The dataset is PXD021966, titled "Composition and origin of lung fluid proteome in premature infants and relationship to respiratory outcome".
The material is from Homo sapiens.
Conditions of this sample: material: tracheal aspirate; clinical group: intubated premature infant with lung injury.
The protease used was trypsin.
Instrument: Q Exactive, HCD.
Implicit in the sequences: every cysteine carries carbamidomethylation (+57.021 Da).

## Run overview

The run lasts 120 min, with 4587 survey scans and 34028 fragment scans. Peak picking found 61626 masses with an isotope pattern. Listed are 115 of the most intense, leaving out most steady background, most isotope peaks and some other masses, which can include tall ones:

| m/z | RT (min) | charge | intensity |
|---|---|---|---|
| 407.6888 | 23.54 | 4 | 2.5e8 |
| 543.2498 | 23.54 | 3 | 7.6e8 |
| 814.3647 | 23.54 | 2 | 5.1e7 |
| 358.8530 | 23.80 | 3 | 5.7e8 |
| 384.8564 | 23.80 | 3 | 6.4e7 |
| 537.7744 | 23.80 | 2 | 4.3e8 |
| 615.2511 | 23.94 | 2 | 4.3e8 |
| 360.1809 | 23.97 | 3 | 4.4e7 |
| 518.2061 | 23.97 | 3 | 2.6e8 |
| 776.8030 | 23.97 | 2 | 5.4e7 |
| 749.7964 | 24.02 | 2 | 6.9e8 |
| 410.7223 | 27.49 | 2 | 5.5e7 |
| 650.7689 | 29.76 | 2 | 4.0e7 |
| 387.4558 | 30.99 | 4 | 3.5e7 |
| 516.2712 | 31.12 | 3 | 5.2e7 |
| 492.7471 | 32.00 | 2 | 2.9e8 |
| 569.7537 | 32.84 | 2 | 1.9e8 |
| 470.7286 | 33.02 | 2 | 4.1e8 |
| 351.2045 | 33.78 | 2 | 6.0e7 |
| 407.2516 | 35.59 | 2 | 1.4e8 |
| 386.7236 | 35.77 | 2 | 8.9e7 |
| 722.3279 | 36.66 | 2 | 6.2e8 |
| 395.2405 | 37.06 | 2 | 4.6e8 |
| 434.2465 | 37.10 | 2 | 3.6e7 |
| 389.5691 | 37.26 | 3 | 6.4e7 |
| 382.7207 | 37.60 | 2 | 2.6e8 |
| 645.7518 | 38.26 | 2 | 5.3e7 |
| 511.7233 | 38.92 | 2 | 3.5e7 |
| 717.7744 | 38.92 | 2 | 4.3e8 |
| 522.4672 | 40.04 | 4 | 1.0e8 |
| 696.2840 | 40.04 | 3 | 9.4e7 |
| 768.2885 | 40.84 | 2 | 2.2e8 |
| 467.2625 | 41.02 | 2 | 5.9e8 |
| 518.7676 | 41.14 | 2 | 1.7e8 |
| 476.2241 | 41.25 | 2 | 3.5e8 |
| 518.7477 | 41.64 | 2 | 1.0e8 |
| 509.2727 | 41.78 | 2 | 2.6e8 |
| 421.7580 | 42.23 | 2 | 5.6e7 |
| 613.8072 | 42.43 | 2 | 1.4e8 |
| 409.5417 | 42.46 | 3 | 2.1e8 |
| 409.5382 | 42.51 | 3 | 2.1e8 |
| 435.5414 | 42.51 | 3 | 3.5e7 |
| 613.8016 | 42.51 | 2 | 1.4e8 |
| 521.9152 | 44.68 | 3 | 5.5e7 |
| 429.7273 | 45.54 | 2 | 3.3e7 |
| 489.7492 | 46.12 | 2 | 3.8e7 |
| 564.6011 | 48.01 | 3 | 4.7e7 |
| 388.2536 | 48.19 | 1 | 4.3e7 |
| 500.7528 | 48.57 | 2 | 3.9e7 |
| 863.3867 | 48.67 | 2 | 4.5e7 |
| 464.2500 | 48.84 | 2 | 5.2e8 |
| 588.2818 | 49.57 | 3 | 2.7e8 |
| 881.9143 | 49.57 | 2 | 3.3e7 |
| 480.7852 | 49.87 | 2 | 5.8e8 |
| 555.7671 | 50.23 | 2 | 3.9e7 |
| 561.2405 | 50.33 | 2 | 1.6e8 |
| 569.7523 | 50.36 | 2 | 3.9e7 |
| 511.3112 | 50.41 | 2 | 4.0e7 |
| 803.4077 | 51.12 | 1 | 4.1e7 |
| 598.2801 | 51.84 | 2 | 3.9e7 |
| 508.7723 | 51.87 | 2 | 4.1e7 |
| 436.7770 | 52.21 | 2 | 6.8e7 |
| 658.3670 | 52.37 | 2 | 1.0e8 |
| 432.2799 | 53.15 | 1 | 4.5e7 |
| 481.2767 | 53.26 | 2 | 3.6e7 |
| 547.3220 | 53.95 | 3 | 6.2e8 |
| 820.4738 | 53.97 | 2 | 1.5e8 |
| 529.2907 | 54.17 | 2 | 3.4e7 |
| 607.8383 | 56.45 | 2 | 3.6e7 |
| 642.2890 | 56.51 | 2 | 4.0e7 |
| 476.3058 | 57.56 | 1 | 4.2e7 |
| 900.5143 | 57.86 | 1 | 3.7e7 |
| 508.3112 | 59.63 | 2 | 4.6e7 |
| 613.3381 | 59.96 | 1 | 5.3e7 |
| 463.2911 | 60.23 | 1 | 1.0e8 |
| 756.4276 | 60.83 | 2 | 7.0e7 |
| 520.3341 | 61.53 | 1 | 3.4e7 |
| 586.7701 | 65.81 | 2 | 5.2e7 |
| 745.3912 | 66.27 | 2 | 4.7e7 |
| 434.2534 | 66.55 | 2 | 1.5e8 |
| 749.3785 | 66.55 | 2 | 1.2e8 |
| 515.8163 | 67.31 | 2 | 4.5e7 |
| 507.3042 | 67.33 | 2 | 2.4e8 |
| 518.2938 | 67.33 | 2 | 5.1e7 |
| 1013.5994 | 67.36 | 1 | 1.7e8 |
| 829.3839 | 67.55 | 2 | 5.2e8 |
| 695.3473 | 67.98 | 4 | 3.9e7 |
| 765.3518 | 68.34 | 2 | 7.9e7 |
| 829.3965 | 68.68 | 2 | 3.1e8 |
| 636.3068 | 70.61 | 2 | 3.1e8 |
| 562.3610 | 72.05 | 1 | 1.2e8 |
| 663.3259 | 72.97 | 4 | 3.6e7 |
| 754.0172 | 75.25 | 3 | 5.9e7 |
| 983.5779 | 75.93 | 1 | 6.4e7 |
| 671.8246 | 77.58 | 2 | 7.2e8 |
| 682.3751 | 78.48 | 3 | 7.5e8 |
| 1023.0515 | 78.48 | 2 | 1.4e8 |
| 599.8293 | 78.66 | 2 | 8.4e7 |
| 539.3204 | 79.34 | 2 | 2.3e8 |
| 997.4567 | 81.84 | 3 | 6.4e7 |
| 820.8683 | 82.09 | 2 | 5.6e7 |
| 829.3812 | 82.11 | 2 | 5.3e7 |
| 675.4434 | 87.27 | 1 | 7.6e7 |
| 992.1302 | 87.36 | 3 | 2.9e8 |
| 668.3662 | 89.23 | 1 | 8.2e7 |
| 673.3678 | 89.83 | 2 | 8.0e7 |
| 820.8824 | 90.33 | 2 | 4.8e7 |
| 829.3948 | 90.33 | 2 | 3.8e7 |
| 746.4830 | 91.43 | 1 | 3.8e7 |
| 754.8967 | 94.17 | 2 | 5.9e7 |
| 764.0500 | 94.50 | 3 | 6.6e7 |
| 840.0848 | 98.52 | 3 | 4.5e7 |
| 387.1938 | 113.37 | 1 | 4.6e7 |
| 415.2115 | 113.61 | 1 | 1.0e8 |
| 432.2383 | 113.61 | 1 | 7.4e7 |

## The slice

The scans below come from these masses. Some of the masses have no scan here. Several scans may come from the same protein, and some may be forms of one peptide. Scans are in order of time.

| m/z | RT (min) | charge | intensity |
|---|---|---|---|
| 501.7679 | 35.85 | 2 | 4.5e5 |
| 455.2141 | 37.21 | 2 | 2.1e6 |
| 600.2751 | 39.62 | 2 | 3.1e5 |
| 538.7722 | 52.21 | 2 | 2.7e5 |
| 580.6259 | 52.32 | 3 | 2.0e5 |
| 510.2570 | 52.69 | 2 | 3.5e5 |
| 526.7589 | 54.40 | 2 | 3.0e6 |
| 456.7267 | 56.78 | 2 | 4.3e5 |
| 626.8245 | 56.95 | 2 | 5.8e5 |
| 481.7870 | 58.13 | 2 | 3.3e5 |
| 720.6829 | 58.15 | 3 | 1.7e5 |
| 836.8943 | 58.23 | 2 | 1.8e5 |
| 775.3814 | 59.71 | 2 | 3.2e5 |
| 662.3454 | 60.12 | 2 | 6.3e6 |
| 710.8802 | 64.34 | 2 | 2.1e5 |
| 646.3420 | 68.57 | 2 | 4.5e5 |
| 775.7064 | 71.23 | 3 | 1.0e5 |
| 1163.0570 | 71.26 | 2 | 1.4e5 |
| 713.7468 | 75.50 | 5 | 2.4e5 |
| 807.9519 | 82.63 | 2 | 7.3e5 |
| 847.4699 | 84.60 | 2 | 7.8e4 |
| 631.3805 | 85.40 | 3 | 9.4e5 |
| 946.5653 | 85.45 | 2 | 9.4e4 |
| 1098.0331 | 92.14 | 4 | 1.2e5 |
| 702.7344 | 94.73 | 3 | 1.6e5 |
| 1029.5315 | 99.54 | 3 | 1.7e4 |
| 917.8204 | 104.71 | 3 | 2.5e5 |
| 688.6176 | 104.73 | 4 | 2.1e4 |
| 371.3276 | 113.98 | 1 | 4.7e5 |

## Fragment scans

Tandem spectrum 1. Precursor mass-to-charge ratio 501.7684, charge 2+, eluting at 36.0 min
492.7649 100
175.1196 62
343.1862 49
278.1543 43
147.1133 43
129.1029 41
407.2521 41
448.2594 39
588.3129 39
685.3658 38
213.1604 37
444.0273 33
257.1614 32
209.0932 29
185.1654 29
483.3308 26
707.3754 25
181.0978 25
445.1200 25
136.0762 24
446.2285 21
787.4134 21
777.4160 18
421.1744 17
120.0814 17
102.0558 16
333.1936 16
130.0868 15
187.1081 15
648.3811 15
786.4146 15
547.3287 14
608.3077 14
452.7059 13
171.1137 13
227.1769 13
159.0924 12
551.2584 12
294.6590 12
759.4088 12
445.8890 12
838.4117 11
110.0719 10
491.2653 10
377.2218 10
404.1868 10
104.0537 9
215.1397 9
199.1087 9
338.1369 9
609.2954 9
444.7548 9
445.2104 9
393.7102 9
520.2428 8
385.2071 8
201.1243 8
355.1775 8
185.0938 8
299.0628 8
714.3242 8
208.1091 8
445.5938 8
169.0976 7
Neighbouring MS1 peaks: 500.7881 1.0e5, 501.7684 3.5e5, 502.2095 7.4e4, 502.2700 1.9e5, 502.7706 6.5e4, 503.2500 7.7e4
Marked peaks:
147.1133: y1
278.1543: y2
377.2218: y3
448.2594: y4
547.3287: y5
648.3811: y6
777.4160: y7
129.1029: y1-H2O
130.0868: y1-NH3
759.4088: y7-H2O
208.1091: b2-H2O
209.0932: b2-NH3
338.1369: b3-NH3
608.3077: b6-H2O
609.2954: b6-NH3
707.3754: b7-H2O
838.4117: b8-H2O
492.7649: precursor-H2O++
102.0558: E immonium
104.0537: M immonium
Suggested sequence: QPETVAVMK, confident, 99%
Source protein: Carboxypeptidase M (CPM, P14384)

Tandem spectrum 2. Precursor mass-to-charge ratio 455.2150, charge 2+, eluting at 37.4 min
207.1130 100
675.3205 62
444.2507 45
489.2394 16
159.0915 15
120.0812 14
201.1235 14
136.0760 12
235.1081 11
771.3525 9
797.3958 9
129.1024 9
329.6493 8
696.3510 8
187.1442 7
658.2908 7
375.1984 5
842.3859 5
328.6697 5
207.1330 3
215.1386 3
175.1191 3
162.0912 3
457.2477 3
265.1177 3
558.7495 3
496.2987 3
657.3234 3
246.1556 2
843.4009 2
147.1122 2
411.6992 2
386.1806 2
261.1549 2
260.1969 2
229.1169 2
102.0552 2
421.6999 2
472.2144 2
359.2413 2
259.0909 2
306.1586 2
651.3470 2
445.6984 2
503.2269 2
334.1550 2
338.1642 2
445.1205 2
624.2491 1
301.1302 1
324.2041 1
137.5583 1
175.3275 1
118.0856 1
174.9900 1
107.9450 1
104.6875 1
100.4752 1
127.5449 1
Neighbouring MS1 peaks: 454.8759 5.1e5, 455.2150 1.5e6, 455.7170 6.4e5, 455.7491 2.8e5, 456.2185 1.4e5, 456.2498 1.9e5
Marked peaks:
147.1122: y1
261.1549: y2
375.1984: y3
489.2394: y4
675.3205: y5
338.1642: y5++
411.6992: y6++
235.1081: b2
129.1024: y1-H2O
472.2144: y4-NH3
658.2908: y5-NH3
329.6493: y5-NH3++
207.1130: a2
301.1302: internal WN
306.1586: internal FW-CO
334.1550: internal FW
120.0812: F immonium
159.0915: W immonium
Suggested sequence: SFWNNNK, confident, 99%
Source protein: Carboxypeptidase M (CPM, P14384)

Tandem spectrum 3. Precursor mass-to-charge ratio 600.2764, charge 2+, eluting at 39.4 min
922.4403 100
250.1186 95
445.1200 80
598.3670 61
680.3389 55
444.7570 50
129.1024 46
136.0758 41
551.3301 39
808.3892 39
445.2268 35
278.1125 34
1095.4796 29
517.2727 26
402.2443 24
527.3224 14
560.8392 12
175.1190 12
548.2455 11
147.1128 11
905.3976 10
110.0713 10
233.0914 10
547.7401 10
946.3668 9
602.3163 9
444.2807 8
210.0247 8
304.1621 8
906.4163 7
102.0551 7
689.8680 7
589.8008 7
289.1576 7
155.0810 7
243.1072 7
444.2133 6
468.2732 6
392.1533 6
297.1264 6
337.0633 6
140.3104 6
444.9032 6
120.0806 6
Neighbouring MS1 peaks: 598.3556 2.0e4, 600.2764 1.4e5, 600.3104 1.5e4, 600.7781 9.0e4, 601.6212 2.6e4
Marked peaks:
175.1190: y1
289.1576: y2
402.2443: y3
517.2727: y4
680.3389: y5
808.3892: y6
922.4403: y7
278.1125: b2
392.1533: b3
905.3976: y7-NH3
250.1186: a2
243.1072: internal NQ
136.0758: Y immonium
Suggested sequence: NYNQYDLNR, confident, 99%
Source protein: Carboxypeptidase M (CPM, P14384)

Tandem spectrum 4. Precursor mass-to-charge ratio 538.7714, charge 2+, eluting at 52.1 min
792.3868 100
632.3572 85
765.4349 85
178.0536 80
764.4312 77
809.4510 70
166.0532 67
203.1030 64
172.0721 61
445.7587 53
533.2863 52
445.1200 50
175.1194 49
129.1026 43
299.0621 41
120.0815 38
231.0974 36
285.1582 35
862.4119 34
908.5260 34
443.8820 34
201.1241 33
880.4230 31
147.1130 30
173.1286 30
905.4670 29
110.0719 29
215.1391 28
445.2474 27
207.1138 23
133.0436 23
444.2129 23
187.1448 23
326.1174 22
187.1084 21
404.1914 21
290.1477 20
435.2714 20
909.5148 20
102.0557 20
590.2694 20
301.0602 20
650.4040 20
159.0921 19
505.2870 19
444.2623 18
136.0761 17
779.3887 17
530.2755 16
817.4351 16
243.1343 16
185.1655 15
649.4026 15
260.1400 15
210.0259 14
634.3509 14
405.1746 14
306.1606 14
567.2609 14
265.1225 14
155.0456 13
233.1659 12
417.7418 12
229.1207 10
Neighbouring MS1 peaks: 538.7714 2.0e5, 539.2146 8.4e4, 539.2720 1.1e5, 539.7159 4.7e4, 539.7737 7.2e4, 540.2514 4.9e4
Marked peaks:
175.1194: y1
306.1606: y2
533.2863: y4
632.3572: y5
792.3868: y6
905.4670: y7
172.0721: b2
285.1582: b3
155.0456: b2-NH3
133.0436: C(cam) immonium
Suggested sequence: GNLCVNLMR, confident, 99%
Source protein: Complement C1q subcomponent subunit B (C1QB, P02746)

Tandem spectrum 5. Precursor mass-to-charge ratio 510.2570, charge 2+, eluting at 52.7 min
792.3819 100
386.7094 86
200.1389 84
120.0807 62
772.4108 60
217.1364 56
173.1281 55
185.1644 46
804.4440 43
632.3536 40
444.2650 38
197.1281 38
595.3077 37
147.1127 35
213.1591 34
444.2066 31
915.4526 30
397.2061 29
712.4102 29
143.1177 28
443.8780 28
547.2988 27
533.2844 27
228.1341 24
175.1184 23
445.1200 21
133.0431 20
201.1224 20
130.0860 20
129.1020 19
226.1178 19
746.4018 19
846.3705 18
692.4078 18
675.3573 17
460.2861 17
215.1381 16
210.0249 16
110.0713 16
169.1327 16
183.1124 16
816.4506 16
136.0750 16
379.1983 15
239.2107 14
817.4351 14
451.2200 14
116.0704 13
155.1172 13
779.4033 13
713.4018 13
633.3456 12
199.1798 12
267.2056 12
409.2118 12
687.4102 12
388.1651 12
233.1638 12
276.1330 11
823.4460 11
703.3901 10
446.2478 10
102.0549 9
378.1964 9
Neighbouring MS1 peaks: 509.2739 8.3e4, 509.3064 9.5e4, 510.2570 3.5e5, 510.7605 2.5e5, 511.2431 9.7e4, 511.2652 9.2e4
Relative to scan 4, the neutral mass is about 57.03 Da lighter. Shared peaks include scan 4's y1, y4, y5 and y6. Shifted by that mass: scan 4's b3 to 228.1341 (b2 here).
Marked peaks:
175.1184: y1
533.2844: y4
632.3536: y5
792.3819: y6
228.1341: b2
388.1651: b3
200.1389: a2
133.0431: C(cam) immonium
Suggested sequence: NLCVNLMR, probable, 90%
Source protein: Complement C1q subcomponent subunit B (C1QB, P02746)

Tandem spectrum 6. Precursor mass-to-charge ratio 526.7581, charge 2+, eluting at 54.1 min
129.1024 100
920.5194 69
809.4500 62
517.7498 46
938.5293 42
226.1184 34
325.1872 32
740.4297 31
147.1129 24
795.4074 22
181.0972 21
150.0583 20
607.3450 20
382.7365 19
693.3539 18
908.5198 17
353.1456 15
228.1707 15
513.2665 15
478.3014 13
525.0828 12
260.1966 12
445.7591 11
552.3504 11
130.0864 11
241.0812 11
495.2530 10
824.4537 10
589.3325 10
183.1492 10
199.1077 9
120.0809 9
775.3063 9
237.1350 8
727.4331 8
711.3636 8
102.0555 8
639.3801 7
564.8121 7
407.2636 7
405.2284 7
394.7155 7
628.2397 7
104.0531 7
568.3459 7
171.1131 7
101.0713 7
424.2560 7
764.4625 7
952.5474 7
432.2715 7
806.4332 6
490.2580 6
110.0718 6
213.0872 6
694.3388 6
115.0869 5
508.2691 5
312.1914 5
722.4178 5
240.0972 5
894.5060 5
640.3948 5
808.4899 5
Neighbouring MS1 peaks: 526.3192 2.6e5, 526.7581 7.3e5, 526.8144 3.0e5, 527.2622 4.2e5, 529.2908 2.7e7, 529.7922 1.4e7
Marked peaks:
147.1129: y1
260.1966: y2
407.2636: y3
478.3014: y4
607.3450: y5
795.4074: y7
129.1024: y1-H2O
130.0864: y1-NH3
589.3325: y5-H2O
240.0972: b2-H2O
241.0812: b2-NH3
628.2397: b6-H2O
775.3063: b7-H2O
101.0713: a1
517.7498: precursor-H2O++
102.0555: E immonium
104.0531: M immonium
120.0809: F immonium
Suggested sequence: QEGMEAFLK, confident, 99%
Source protein: Carboxypeptidase M (CPM, P14384)

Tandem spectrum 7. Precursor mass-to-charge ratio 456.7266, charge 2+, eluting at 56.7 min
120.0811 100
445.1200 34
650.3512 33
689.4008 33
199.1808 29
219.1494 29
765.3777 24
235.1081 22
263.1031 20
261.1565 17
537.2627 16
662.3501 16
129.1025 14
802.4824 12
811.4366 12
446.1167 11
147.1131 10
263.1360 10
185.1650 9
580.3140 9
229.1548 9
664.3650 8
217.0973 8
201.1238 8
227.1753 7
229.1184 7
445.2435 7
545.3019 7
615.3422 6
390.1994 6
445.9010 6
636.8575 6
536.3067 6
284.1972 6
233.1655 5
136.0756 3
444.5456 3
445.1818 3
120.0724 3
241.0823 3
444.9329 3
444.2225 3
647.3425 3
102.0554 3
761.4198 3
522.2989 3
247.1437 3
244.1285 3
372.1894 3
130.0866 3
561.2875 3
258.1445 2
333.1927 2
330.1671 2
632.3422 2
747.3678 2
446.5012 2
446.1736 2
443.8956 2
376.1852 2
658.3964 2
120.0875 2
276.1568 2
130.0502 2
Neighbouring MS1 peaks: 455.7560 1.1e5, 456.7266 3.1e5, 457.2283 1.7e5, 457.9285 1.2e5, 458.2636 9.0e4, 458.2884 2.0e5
Marked peaks:
147.1131: y1
261.1565: y2
390.1994: y3
537.2627: y4
650.3512: y5
765.3777: y6
263.1031: b2
376.1852: b3
129.1025: y1-H2O
130.0866: y1-NH3
244.1285: y2-NH3
372.1894: y3-H2O
632.3422: y5-H2O
747.3678: y6-H2O
235.1081: a2
201.1238: internal DL-CO
229.1184: internal DL
102.0554: E immonium
120.0811: F immonium
Suggested sequence: FDLFENK, confident, 99%
Source protein: Heat shock protein HSP 90-beta (HSP90AB1, P08238) (or a close relative)

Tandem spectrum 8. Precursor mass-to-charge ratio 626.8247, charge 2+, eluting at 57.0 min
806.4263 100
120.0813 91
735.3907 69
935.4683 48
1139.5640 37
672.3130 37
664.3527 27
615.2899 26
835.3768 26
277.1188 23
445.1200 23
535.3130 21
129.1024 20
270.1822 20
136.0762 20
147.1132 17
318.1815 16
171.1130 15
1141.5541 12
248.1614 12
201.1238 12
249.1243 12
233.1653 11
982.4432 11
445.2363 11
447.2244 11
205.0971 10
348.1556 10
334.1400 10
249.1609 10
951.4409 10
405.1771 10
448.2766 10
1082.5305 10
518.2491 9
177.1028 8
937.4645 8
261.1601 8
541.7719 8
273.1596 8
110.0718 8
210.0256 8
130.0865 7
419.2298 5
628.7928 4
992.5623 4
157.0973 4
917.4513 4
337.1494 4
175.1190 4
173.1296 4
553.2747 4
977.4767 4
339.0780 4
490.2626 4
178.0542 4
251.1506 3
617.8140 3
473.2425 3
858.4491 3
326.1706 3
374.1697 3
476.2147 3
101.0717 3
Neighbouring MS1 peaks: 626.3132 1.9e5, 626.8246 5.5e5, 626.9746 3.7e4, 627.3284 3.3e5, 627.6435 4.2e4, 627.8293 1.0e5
Marked peaks:
147.1132: y1
248.1614: y2
448.2766: y4
535.3130: y5
664.3527: y6
735.3907: y7
806.4263: y8
935.4683: y9
1082.5305: y10
541.7719: y10++
1139.5640: y11
171.1130: b2
318.1815: b3
447.2244: b4
129.1024: y1-H2O
130.0865: y1-NH3
917.4513: y9-H2O
419.2298: a4
617.8140: precursor-H2O++
173.1296: internal SL-CO
177.1028: internal GF-CO
201.1238: internal SL
205.0971: internal GF
249.1243: internal FE-CO
277.1188: internal FE
334.1400: internal GFE
348.1556: internal FEA
405.1771: internal GFEA
120.0813: F immonium
Suggested sequence: LGFEAAESSLTK, confident, 99%
Source protein: BPI fold-containing family B member 1 (BPIFB1, Q8TDL5)

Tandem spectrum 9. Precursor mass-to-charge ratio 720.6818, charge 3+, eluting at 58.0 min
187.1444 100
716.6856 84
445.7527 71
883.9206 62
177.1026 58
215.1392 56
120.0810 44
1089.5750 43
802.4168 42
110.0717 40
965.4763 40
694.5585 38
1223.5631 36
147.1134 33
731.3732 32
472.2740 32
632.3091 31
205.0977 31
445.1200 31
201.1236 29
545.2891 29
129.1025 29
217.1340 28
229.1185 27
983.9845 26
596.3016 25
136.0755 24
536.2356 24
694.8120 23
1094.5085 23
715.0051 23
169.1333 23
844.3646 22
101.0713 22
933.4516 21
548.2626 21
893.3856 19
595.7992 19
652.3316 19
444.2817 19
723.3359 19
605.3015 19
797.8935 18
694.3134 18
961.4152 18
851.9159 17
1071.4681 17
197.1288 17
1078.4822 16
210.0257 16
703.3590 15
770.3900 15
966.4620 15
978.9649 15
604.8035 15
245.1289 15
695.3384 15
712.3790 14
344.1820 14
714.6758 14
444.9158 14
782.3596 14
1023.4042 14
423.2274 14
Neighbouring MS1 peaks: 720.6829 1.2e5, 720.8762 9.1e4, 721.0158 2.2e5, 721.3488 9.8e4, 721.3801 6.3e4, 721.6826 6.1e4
Marked peaks:
147.1134: y1
423.2274: y3
1089.5750: y9
545.2891: y9++
205.0977: b2
1071.4681: b9
536.2356: b9++
129.1025: y1-H2O
177.1026: a2
714.6758: precursor-H2O+++
715.0051: precursor-NH3+++
101.0713: Q immonium
110.0717: H immonium
120.0810: F immonium
Suggested sequence: GFECKPHSQPWQAALFEK, possible, 60%
Source protein: Kallikrein-11 (KLK11, Q9UBX7), if the peptide is right

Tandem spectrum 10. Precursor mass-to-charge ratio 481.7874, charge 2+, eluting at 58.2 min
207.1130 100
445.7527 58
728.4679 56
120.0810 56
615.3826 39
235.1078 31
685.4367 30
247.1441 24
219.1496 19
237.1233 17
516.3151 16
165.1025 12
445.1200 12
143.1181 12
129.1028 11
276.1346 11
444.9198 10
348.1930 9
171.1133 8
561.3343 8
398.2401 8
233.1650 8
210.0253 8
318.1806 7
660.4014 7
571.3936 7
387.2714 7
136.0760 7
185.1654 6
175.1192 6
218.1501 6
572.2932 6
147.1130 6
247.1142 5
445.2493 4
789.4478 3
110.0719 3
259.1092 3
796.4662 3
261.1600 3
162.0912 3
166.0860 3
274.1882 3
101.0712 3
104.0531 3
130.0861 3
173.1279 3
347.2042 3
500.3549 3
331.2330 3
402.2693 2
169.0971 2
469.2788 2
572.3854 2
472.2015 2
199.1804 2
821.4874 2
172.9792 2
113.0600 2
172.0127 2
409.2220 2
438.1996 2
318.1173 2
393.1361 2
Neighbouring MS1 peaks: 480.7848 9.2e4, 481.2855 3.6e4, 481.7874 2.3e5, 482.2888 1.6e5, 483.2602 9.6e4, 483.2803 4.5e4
Marked peaks:
147.1130: y1
218.1501: y2
331.2330: y3
402.2693: y4
516.3151: y5
615.3826: y6
728.4679: y7
235.1078: b2
348.1930: b3
129.1028: y1-H2O
130.0861: y1-NH3
207.1130: a2
233.1650: internal FL-CO
261.1600: internal FL
398.2401: internal LVNA
120.0810: F immonium
Suggested sequence: SFLVNALAK, confident, 99%
Source protein: BPI fold-containing family B member 1 (BPIFB1, Q8TDL5)

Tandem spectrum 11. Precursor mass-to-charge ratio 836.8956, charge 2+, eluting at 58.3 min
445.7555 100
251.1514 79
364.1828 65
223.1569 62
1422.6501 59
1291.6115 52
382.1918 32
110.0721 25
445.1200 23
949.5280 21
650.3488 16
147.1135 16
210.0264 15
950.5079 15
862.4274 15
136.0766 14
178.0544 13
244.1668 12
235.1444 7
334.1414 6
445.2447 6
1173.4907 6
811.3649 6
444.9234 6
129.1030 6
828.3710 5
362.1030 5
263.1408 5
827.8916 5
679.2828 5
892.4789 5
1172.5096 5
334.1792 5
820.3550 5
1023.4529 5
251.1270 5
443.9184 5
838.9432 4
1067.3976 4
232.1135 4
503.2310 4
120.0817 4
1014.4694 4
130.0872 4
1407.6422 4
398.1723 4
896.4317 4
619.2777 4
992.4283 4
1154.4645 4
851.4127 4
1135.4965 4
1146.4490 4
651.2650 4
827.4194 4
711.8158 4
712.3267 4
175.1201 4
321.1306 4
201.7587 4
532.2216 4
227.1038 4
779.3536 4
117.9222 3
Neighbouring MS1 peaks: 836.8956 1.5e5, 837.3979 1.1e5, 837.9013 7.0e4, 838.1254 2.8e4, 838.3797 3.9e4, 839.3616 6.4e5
Marked peaks:
147.1135: y1
650.3488: y6
862.4274: y8
1291.6115: y12
1422.6501: y13
711.8158: y13++
251.1514: b2
382.1918: b3
811.3649: b7
1023.4529: b9
129.1030: y1-H2O
130.0872: y1-NH3
364.1828: b3-H2O
532.2216: b10-NH3++
223.1569: a2
827.8916: precursor-H2O++
828.3710: precursor-NH3++
334.1414: internal GFE
110.0721: H immonium
120.0817: F immonium
Suggested sequence: HIMPSMNPDGFEAVK, likely, 70%
Source protein: Carboxypeptidase M (CPM, P14384), if the peptide is right

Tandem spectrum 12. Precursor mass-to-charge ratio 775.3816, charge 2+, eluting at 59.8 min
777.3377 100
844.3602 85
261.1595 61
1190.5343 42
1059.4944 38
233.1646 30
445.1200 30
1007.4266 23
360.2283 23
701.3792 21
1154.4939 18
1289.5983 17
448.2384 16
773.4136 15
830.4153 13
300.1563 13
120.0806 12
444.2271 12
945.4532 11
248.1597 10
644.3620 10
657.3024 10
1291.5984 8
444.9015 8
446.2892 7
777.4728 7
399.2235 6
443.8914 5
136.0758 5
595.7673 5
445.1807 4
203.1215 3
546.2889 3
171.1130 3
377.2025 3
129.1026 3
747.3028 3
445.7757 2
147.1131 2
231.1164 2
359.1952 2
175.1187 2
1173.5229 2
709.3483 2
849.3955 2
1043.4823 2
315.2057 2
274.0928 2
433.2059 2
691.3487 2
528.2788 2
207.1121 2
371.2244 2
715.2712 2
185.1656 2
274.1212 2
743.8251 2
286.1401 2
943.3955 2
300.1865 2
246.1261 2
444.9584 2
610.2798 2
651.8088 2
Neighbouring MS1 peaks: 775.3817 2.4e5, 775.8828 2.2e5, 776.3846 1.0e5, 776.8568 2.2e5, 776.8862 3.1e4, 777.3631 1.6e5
Marked peaks:
147.1131: y1
248.1597: y2
377.2025: y3
448.2384: y4
644.3620: y6
701.3792: y7
830.4153: y8
945.4532: y9
1059.4944: y10
1190.5343: y11
595.7673: y11++
1289.5983: y12
261.1595: b2
360.2283: b3
129.1026: y1-H2O
359.1952: y3-H2O
1173.5229: y11-NH3
233.1646: a2
171.1130: internal VA
203.1215: internal VM-CO
231.1164: internal VM
300.1563: internal VAE
120.0806: F immonium
Suggested sequence: FLVMNDEGPVAETK, confident, 99%
Source protein: Uroplakin-3b-like protein 1 (UPK3BL1, B0FP48)

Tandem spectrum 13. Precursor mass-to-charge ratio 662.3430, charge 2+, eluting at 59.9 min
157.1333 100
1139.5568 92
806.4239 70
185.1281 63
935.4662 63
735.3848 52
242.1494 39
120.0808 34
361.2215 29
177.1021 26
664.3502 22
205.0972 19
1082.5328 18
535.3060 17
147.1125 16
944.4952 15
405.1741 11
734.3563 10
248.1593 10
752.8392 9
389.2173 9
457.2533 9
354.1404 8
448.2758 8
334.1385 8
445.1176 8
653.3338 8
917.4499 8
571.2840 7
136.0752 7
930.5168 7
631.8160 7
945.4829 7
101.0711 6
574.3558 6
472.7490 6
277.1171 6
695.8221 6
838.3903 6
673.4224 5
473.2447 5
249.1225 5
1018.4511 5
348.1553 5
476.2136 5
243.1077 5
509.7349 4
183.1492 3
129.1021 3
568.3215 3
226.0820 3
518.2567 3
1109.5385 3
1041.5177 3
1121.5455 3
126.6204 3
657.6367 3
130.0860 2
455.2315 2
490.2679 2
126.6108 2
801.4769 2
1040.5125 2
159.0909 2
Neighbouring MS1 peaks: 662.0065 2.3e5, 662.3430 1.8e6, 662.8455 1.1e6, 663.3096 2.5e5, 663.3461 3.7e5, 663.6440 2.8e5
Compared with scan 8, the neutral mass is about 71.04 Da heavier. Recurring here: scan 8's y4, y5, y6, y7, y8, y9, y10 and y11. Moved by the same mass: that scan's b2 to 242.1494 (b3 here), b3 to 389.2173 (b4 here), b4 to 518.2567 (b5 here).
Marked peaks:
147.1125: y1
248.1593: y2
448.2758: y4
535.3060: y5
664.3502: y6
735.3848: y7
806.4239: y8
935.4662: y9
1082.5328: y10
1139.5568: y11
185.1281: b2
242.1494: b3
389.2173: b4
518.2567: b5
129.1021: y1-H2O
130.0860: y1-NH3
917.4499: y9-H2O
1121.5455: y11-H2O
571.2840: b6-H2O
157.1333: a2
361.2215: a4
490.2679: a5
653.3338: precursor-H2O++
177.1021: internal GF-CO
205.0972: internal GF
249.1225: internal FE-CO
277.1171: internal FE
334.1385: internal GFE
348.1553: internal FEA
405.1741: internal GFEA
120.0808: F immonium
Suggested sequence: ALGFEAAESSLTK, confident, 99%
Source protein: BPI fold-containing family B member 1 (BPIFB1, Q8TDL5)

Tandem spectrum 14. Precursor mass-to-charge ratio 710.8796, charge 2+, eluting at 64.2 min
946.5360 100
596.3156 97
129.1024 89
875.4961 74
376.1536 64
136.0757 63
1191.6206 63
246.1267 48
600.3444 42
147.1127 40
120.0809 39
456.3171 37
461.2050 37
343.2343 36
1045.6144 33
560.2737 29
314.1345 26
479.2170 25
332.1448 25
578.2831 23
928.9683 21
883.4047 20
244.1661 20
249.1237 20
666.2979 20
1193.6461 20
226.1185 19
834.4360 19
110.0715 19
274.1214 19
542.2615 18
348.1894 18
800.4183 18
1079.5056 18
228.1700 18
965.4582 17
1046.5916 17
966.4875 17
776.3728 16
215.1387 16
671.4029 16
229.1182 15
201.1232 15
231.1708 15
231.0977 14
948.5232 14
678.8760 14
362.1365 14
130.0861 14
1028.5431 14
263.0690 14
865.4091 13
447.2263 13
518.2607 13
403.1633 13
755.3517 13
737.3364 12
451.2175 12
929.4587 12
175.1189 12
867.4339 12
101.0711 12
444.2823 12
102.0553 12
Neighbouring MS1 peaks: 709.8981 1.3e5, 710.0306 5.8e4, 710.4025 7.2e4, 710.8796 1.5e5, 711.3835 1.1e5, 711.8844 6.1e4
Marked peaks:
147.1127: y1
456.3171: y4
671.4029: y6
875.4961: y8
946.5360: y9
1045.6144: y10
229.1182: b2
376.1536: b3
129.1024: y1-H2O
130.0861: y1-NH3
228.1700: y2-H2O
201.1232: a2
678.8760: precursor-CH4SO++
362.1365: internal DM[+15.9949]V
120.0809: F immonium
Suggested sequence: LDM[+15.9949]VAGFNTPLVK, confident, 99%
Source protein: BPI fold-containing family B member 1 (BPIFB1, Q8TDL5)

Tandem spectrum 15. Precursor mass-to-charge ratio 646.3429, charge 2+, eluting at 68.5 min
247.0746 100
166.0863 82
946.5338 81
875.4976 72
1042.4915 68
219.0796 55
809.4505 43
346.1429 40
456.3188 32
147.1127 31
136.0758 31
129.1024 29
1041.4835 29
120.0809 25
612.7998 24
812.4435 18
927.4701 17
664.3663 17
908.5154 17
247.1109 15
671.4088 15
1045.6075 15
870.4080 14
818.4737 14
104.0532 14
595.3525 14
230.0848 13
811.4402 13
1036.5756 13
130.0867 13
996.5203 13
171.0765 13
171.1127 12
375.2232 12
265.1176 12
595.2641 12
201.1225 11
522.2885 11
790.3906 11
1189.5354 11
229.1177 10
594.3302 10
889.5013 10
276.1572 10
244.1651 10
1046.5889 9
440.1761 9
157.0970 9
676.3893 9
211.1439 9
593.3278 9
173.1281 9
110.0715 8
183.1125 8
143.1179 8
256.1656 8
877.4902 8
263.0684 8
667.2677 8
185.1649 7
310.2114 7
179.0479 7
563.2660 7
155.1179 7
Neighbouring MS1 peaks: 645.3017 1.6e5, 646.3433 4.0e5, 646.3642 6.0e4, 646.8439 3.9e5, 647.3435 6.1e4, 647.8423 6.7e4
Compared with scan 14, this peptide measures about 129.07 Da lighter. The peaks in common include that scan's y1, y4, y6, y8, y9 and y10. Moved by the same mass: that scan's b3 to 247.0746 (b2 here).
Marked peaks:
147.1127: y1
456.3188: y4
671.4088: y6
818.4737: y7
875.4976: y8
946.5338: y9
1045.6075: y10
247.0746: b2
346.1429: b3
129.1024: y1-H2O
130.0867: y1-NH3
219.0796: a2
310.2114: internal PLV
104.0532: M immonium
120.0809: F immonium
Suggested sequence: DMVAGFNTPLVK, confident, 99%
Source protein: BPI fold-containing family B member 1 (BPIFB1, Q8TDL5)

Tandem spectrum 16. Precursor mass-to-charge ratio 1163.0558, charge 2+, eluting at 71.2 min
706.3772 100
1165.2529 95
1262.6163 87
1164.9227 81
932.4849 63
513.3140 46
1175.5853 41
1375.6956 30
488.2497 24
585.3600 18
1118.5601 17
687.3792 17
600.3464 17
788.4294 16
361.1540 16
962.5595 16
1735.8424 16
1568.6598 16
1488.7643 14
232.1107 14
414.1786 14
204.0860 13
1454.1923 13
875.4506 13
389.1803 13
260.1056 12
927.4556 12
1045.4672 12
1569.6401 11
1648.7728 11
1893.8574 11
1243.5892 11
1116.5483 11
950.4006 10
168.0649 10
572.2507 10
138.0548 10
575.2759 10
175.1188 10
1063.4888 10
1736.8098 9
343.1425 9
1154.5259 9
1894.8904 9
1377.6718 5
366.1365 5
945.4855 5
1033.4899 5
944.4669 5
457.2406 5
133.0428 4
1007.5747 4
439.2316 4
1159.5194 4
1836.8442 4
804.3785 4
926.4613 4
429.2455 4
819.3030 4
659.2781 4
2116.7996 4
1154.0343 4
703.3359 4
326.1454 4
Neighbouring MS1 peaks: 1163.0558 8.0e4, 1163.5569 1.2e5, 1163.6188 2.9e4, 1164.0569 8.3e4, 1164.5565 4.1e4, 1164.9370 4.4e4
Marked peaks:
175.1188: y1
513.3140: y4
600.3464: y5
687.3792: y6
788.4294: y7
875.4506: y8
932.4849: y9
1118.5601: y10
1175.5853: y11
1262.6163: y12
1375.6956: y13
1488.7643: y14
1735.8424: y16
1033.4899: y20++
260.1056: b2
361.1540: b3
950.4006: b9
1063.4888: b10
343.1425: b3-H2O
414.1786: b4-H2O
572.2507: b6-H2O
659.2781: b7-H2O
819.3030: b8-H2O
1045.4672: b10-H2O
133.0428: a1
232.1107: a2
1154.0343: precursor-H2O++
1154.5259: precursor-NH3++
Suggested sequence: CVTAGTSCLISGWGSTSSPQLR, confident, 99%
Source protein: Kallikrein-11 (KLK11, Q9UBX7)

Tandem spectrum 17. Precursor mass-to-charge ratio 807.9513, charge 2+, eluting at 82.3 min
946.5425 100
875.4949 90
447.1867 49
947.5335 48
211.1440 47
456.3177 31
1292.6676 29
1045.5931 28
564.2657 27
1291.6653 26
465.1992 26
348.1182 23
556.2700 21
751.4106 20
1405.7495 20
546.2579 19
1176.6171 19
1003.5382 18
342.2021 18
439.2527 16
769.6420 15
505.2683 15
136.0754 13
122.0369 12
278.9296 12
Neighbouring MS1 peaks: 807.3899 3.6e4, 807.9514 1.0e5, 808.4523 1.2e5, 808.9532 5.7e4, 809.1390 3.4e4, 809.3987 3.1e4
Compared with scan 15, this peptide measures about 323.22 Da heavier. Recurring here: scan 15's y4, y8, y9 and y10.
Marked peaks:
456.3177: y4
875.4949: y8
946.5425: y9
1045.5931: y10
1291.6653: y12
751.4106: y14++
211.1440: b2
439.2527: b4
1292.6676: y12 iso1
Suggested sequence: IPLDMVAGFNTPLVK, confident, 99%
Source protein: BPI fold-containing family B member 1 (BPIFB1, Q8TDL5)

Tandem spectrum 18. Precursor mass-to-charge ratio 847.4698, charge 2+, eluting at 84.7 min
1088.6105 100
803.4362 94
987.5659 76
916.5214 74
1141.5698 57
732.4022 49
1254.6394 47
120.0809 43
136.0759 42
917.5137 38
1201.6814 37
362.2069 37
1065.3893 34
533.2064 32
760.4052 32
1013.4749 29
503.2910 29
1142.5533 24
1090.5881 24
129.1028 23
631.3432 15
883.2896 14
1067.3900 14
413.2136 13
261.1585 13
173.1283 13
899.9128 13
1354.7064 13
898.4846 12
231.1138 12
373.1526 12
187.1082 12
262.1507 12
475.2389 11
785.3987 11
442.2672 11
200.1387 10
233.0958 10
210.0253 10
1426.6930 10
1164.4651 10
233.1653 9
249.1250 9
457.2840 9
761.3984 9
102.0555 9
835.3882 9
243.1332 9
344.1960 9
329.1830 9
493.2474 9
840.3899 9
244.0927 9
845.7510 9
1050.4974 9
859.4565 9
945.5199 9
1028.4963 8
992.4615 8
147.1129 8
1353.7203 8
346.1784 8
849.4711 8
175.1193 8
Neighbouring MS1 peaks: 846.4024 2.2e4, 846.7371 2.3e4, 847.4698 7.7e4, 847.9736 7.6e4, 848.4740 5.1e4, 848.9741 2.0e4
Marked peaks:
175.1193: y1
262.1507: y2
503.2910: y5
631.3432: y6
732.4022: y7
803.4362: y8
916.5214: y9
987.5659: y10
1088.6105: y11
1201.6814: y12
261.1585: b2
362.2069: b3
493.2474: b4
344.1960: b3-H2O
475.2389: b4-H2O
760.4052: b7-H2O
233.1653: a2
233.0958: internal TM
329.1830: internal GAIS
346.1784: internal LTM
120.0809: F immonium
Suggested sequence: FLTMLTAIATQGAISR, confident, 99%
Source protein: Neuropilin-2 (NRP2, O60462)

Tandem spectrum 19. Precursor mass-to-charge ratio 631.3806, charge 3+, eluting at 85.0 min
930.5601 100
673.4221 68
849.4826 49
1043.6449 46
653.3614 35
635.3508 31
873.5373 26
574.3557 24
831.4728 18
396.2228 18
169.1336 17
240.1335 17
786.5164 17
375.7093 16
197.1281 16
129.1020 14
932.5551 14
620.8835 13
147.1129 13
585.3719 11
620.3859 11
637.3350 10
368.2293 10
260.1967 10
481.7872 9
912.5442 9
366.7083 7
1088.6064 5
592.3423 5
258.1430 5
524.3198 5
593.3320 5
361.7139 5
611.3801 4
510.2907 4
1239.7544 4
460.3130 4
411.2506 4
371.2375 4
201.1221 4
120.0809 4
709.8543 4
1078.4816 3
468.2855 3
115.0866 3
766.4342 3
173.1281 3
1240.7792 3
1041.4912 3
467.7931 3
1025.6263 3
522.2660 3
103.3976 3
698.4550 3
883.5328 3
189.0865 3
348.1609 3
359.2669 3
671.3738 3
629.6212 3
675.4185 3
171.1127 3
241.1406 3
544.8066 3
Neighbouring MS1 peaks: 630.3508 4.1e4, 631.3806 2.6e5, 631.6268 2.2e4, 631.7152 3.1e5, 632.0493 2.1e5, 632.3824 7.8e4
Marked peaks:
147.1129: y1
260.1967: y2
359.2669: y3
460.3130: y4
574.3557: y5
673.4221: y6
873.5373: y8
930.5601: y9
1043.6449: y10
620.3859: y12++
258.1430: b2
653.3614: b7
375.7093: b8++
849.4826: b9
481.7872: b10++
129.1020: y1-H2O
912.5442: y9-H2O
1025.6263: y10-H2O
611.3801: y12-H2O++
240.1335: b2-H2O
522.2660: b6-H2O
635.3508: b7-H2O
366.7083: b8-H2O++
831.4728: b9-H2O
1088.6064: b12-H2O
544.8066: b12-H2O++
169.1336: internal PV-CO
171.1127: internal GI
173.1281: internal SL-CO
197.1281: internal PV
201.1221: internal SL
396.2228: internal PAGGI
620.8835: y12++ iso1
Suggested sequence: EKPAGGIPVLGSLVNTVLK, confident, 99%
Source protein: BPI fold-containing family B member 1 (BPIFB1, Q8TDL5)

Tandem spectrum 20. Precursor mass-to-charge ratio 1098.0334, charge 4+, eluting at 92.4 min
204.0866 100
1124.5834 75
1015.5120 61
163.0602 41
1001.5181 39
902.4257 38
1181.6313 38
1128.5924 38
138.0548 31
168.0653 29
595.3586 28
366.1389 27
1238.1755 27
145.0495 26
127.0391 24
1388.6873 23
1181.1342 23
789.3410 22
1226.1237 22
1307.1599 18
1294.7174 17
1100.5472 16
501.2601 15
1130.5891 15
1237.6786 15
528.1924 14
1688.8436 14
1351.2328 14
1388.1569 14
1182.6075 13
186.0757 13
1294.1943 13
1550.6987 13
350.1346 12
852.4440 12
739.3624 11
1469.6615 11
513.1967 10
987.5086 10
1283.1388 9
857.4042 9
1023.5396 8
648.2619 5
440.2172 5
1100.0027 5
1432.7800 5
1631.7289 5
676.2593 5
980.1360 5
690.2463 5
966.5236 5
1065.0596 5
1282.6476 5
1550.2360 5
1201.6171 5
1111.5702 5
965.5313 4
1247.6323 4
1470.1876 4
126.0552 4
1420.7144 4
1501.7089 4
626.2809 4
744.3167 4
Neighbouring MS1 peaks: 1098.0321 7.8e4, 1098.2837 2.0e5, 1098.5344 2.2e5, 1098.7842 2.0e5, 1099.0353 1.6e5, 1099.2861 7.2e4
Marked peaks: none
Suggested sequence: not identified

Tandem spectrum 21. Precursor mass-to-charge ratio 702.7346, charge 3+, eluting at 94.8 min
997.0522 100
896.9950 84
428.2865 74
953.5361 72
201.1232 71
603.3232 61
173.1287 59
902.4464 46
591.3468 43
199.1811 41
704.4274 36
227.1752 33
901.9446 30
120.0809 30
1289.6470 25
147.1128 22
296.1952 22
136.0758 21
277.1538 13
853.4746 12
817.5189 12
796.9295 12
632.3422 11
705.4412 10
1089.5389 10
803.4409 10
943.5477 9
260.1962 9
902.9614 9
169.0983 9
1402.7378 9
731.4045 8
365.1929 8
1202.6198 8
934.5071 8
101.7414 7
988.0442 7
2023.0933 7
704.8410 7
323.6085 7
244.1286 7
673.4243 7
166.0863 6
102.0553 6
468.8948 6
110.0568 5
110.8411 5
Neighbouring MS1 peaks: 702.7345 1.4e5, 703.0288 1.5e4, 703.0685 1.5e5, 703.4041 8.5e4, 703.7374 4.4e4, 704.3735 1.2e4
Marked peaks:
147.1128: y1
260.1962: y2
428.2865: y4
591.3468: y5
704.4274: y6
817.5189: y7
796.9295: y13++
853.4746: y14++
896.9950: y15++
953.5361: y16++
997.0522: y17++
201.1232: b2
1402.7378: b12
988.0442: y17-H2O++
296.1952: b3-H2O
173.1287: a2
169.0983: internal PA
199.1811: internal LL-CO
227.1752: internal LL
277.1538: internal LY
102.0553: E immonium
120.0809: F immonium
136.0758: Y immonium
Suggested sequence: ISLSIDRLEFDLLYPAIK, confident, 99%
Source protein: BPI fold-containing family B member 1 (BPIFB1, Q8TDL5)

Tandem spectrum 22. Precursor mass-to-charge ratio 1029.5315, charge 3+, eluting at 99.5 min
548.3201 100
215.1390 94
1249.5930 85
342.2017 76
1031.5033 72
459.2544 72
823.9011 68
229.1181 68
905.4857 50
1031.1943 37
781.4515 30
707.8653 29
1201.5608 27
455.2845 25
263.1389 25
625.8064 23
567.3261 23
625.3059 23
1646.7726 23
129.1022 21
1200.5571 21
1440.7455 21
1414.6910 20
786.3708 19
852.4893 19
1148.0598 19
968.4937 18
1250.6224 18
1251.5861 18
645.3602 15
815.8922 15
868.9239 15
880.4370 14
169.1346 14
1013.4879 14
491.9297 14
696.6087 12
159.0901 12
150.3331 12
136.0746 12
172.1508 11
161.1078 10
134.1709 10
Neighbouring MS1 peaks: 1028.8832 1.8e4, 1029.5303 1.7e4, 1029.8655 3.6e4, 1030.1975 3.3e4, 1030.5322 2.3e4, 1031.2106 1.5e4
Marked peaks:
548.3201: y4
905.4857: y7
1249.5930: y10
625.3059: y10++
1646.7726: y14
823.9011: y14++
880.4370: y15++
229.1181: b2
342.2017: b3
455.2845: b4
1440.7455: b13
136.0746: Y immonium
625.8064: y10++ iso1
Suggested sequence: DILLPFQGQLDSIPVSNPSCPM[+15.9949]IPLYR, probable, 90%
Source protein: Carboxypeptidase M (CPM, P14384)

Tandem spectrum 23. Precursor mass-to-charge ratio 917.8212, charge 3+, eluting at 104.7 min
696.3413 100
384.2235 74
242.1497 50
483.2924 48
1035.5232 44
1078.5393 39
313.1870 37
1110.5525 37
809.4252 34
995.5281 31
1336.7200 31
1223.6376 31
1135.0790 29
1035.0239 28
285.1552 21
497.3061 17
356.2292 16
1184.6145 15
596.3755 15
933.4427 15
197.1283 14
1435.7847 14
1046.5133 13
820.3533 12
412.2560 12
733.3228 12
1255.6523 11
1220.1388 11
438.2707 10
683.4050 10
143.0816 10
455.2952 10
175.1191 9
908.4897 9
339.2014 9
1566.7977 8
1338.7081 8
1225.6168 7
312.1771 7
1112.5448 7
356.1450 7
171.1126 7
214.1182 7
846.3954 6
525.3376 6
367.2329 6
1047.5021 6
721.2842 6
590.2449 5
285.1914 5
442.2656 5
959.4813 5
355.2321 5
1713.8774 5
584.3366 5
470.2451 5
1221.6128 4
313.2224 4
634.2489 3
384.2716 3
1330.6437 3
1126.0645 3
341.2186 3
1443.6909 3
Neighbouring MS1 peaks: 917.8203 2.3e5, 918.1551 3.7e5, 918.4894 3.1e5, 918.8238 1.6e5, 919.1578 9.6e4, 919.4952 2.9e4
Marked peaks:
175.1191: y1
312.1771: y2
470.2451: y4
696.3413: y6
809.4252: y7
908.4897: y8
995.5281: y9
1110.5525: y10
1223.6376: y11
1336.7200: y12
1435.7847: y13
1035.0239: y18++
1078.5393: y19++
1135.0790: y20++
1184.6145: y21++
1220.1388: y22++
1255.6523: y23++
143.0816: b2
242.1497: b3
313.1870: b4
384.2235: b5
483.2924: b6
596.3755: b7
683.4050: b8
1126.0645: y20-H2O++
285.1914: a4
356.2292: a5
455.2952: a6
171.1126: internal AV
341.2186: internal VAAV
355.2321: internal AAVL
356.1450: internal PEE
634.2489: internal PEEFM
733.3228: internal PEEFMV
1035.5232: y18++ iso1
Suggested sequence: AAVAAVLSPEEFMVLLDSVLPESAHR, confident, 99%
Source protein: BPI fold-containing family B member 1 (BPIFB1, Q8TDL5)

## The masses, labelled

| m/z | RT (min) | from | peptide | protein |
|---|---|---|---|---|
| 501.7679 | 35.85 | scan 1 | QPETVAVMK | CPM |
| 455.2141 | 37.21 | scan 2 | SFWNNNK | CPM |
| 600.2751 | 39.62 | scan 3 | NYNQYDLNR | CPM |
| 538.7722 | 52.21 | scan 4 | GNLCVNLMR | C1QB |
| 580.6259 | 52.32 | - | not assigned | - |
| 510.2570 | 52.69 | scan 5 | NLCVNLMR | C1QB |
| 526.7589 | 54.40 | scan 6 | QEGMEAFLK | CPM |
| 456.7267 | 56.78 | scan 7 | FDLFENK | HSP90AB1 (or a close relative) |
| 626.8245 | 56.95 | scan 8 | LGFEAAESSLTK | BPIFB1 |
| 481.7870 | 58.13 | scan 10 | SFLVNALAK | BPIFB1 |
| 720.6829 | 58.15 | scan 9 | GFECKPHSQPWQAALFEK (uncertain) | KLK11, if the peptide is right |
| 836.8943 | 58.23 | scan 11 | HIMPSMNPDGFEAVK (uncertain) | CPM, if the peptide is right |
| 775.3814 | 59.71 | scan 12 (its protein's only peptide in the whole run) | FLVMNDEGPVAETK | UPK3BL1 (rests on one peptide) |
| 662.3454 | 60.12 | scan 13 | ALGFEAAESSLTK | BPIFB1 |
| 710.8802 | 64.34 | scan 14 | LDM[+15.9949]VAGFNTPLVK | BPIFB1 |
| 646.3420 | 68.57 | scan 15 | DMVAGFNTPLVK | BPIFB1 |
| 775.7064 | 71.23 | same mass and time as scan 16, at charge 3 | CVTAGTSCLISGWGSTSSPQLR | KLK11 |
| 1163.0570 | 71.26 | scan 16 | CVTAGTSCLISGWGSTSSPQLR | KLK11 |
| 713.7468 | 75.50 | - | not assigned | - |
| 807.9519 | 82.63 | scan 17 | IPLDMVAGFNTPLVK | BPIFB1 |
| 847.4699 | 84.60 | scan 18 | FLTMLTAIATQGAISR | NRP2 |
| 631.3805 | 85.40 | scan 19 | EKPAGGIPVLGSLVNTVLK | BPIFB1 |
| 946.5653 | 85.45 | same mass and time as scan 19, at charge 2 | EKPAGGIPVLGSLVNTVLK | BPIFB1 |
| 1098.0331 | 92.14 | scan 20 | not assigned | - |
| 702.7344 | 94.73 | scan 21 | ISLSIDRLEFDLLYPAIK | BPIFB1 |
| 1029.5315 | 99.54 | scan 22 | DILLPFQGQLDSIPVSNPSCPM[+15.9949]IPLYR | CPM |
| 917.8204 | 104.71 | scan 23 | AAVAAVLSPEEFMVLLDSVLPESAHR | BPIFB1 |
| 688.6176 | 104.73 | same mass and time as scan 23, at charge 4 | AAVAAVLSPEEFMVLLDSVLPESAHR | BPIFB1 |
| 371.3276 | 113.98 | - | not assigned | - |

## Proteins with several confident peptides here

- Scans 1, 2, 3, 6 and 22: 5 peptides of Carboxypeptidase M (CPM, P14384). These scans cover residues 25-33, 146-154, 168-176, 295-301 and 391-417 of its 443 residues. Scan 11 may belong here too.
- Scans 4 and 5: 2 peptides of Complement C1q subcomponent subunit B (C1QB, P02746). These scans cover residues 178-186 of its 253 residues.
- Scans 8, 10, 13, 14, 15, 17, 19, 21 and 23: 9 peptides of BPI fold-containing family B member 1 (BPIFB1, Q8TDL5). These scans cover residues 64-82, 112-126, 174-182, 223-240, 291-316 and 453-465 of its 484 residues.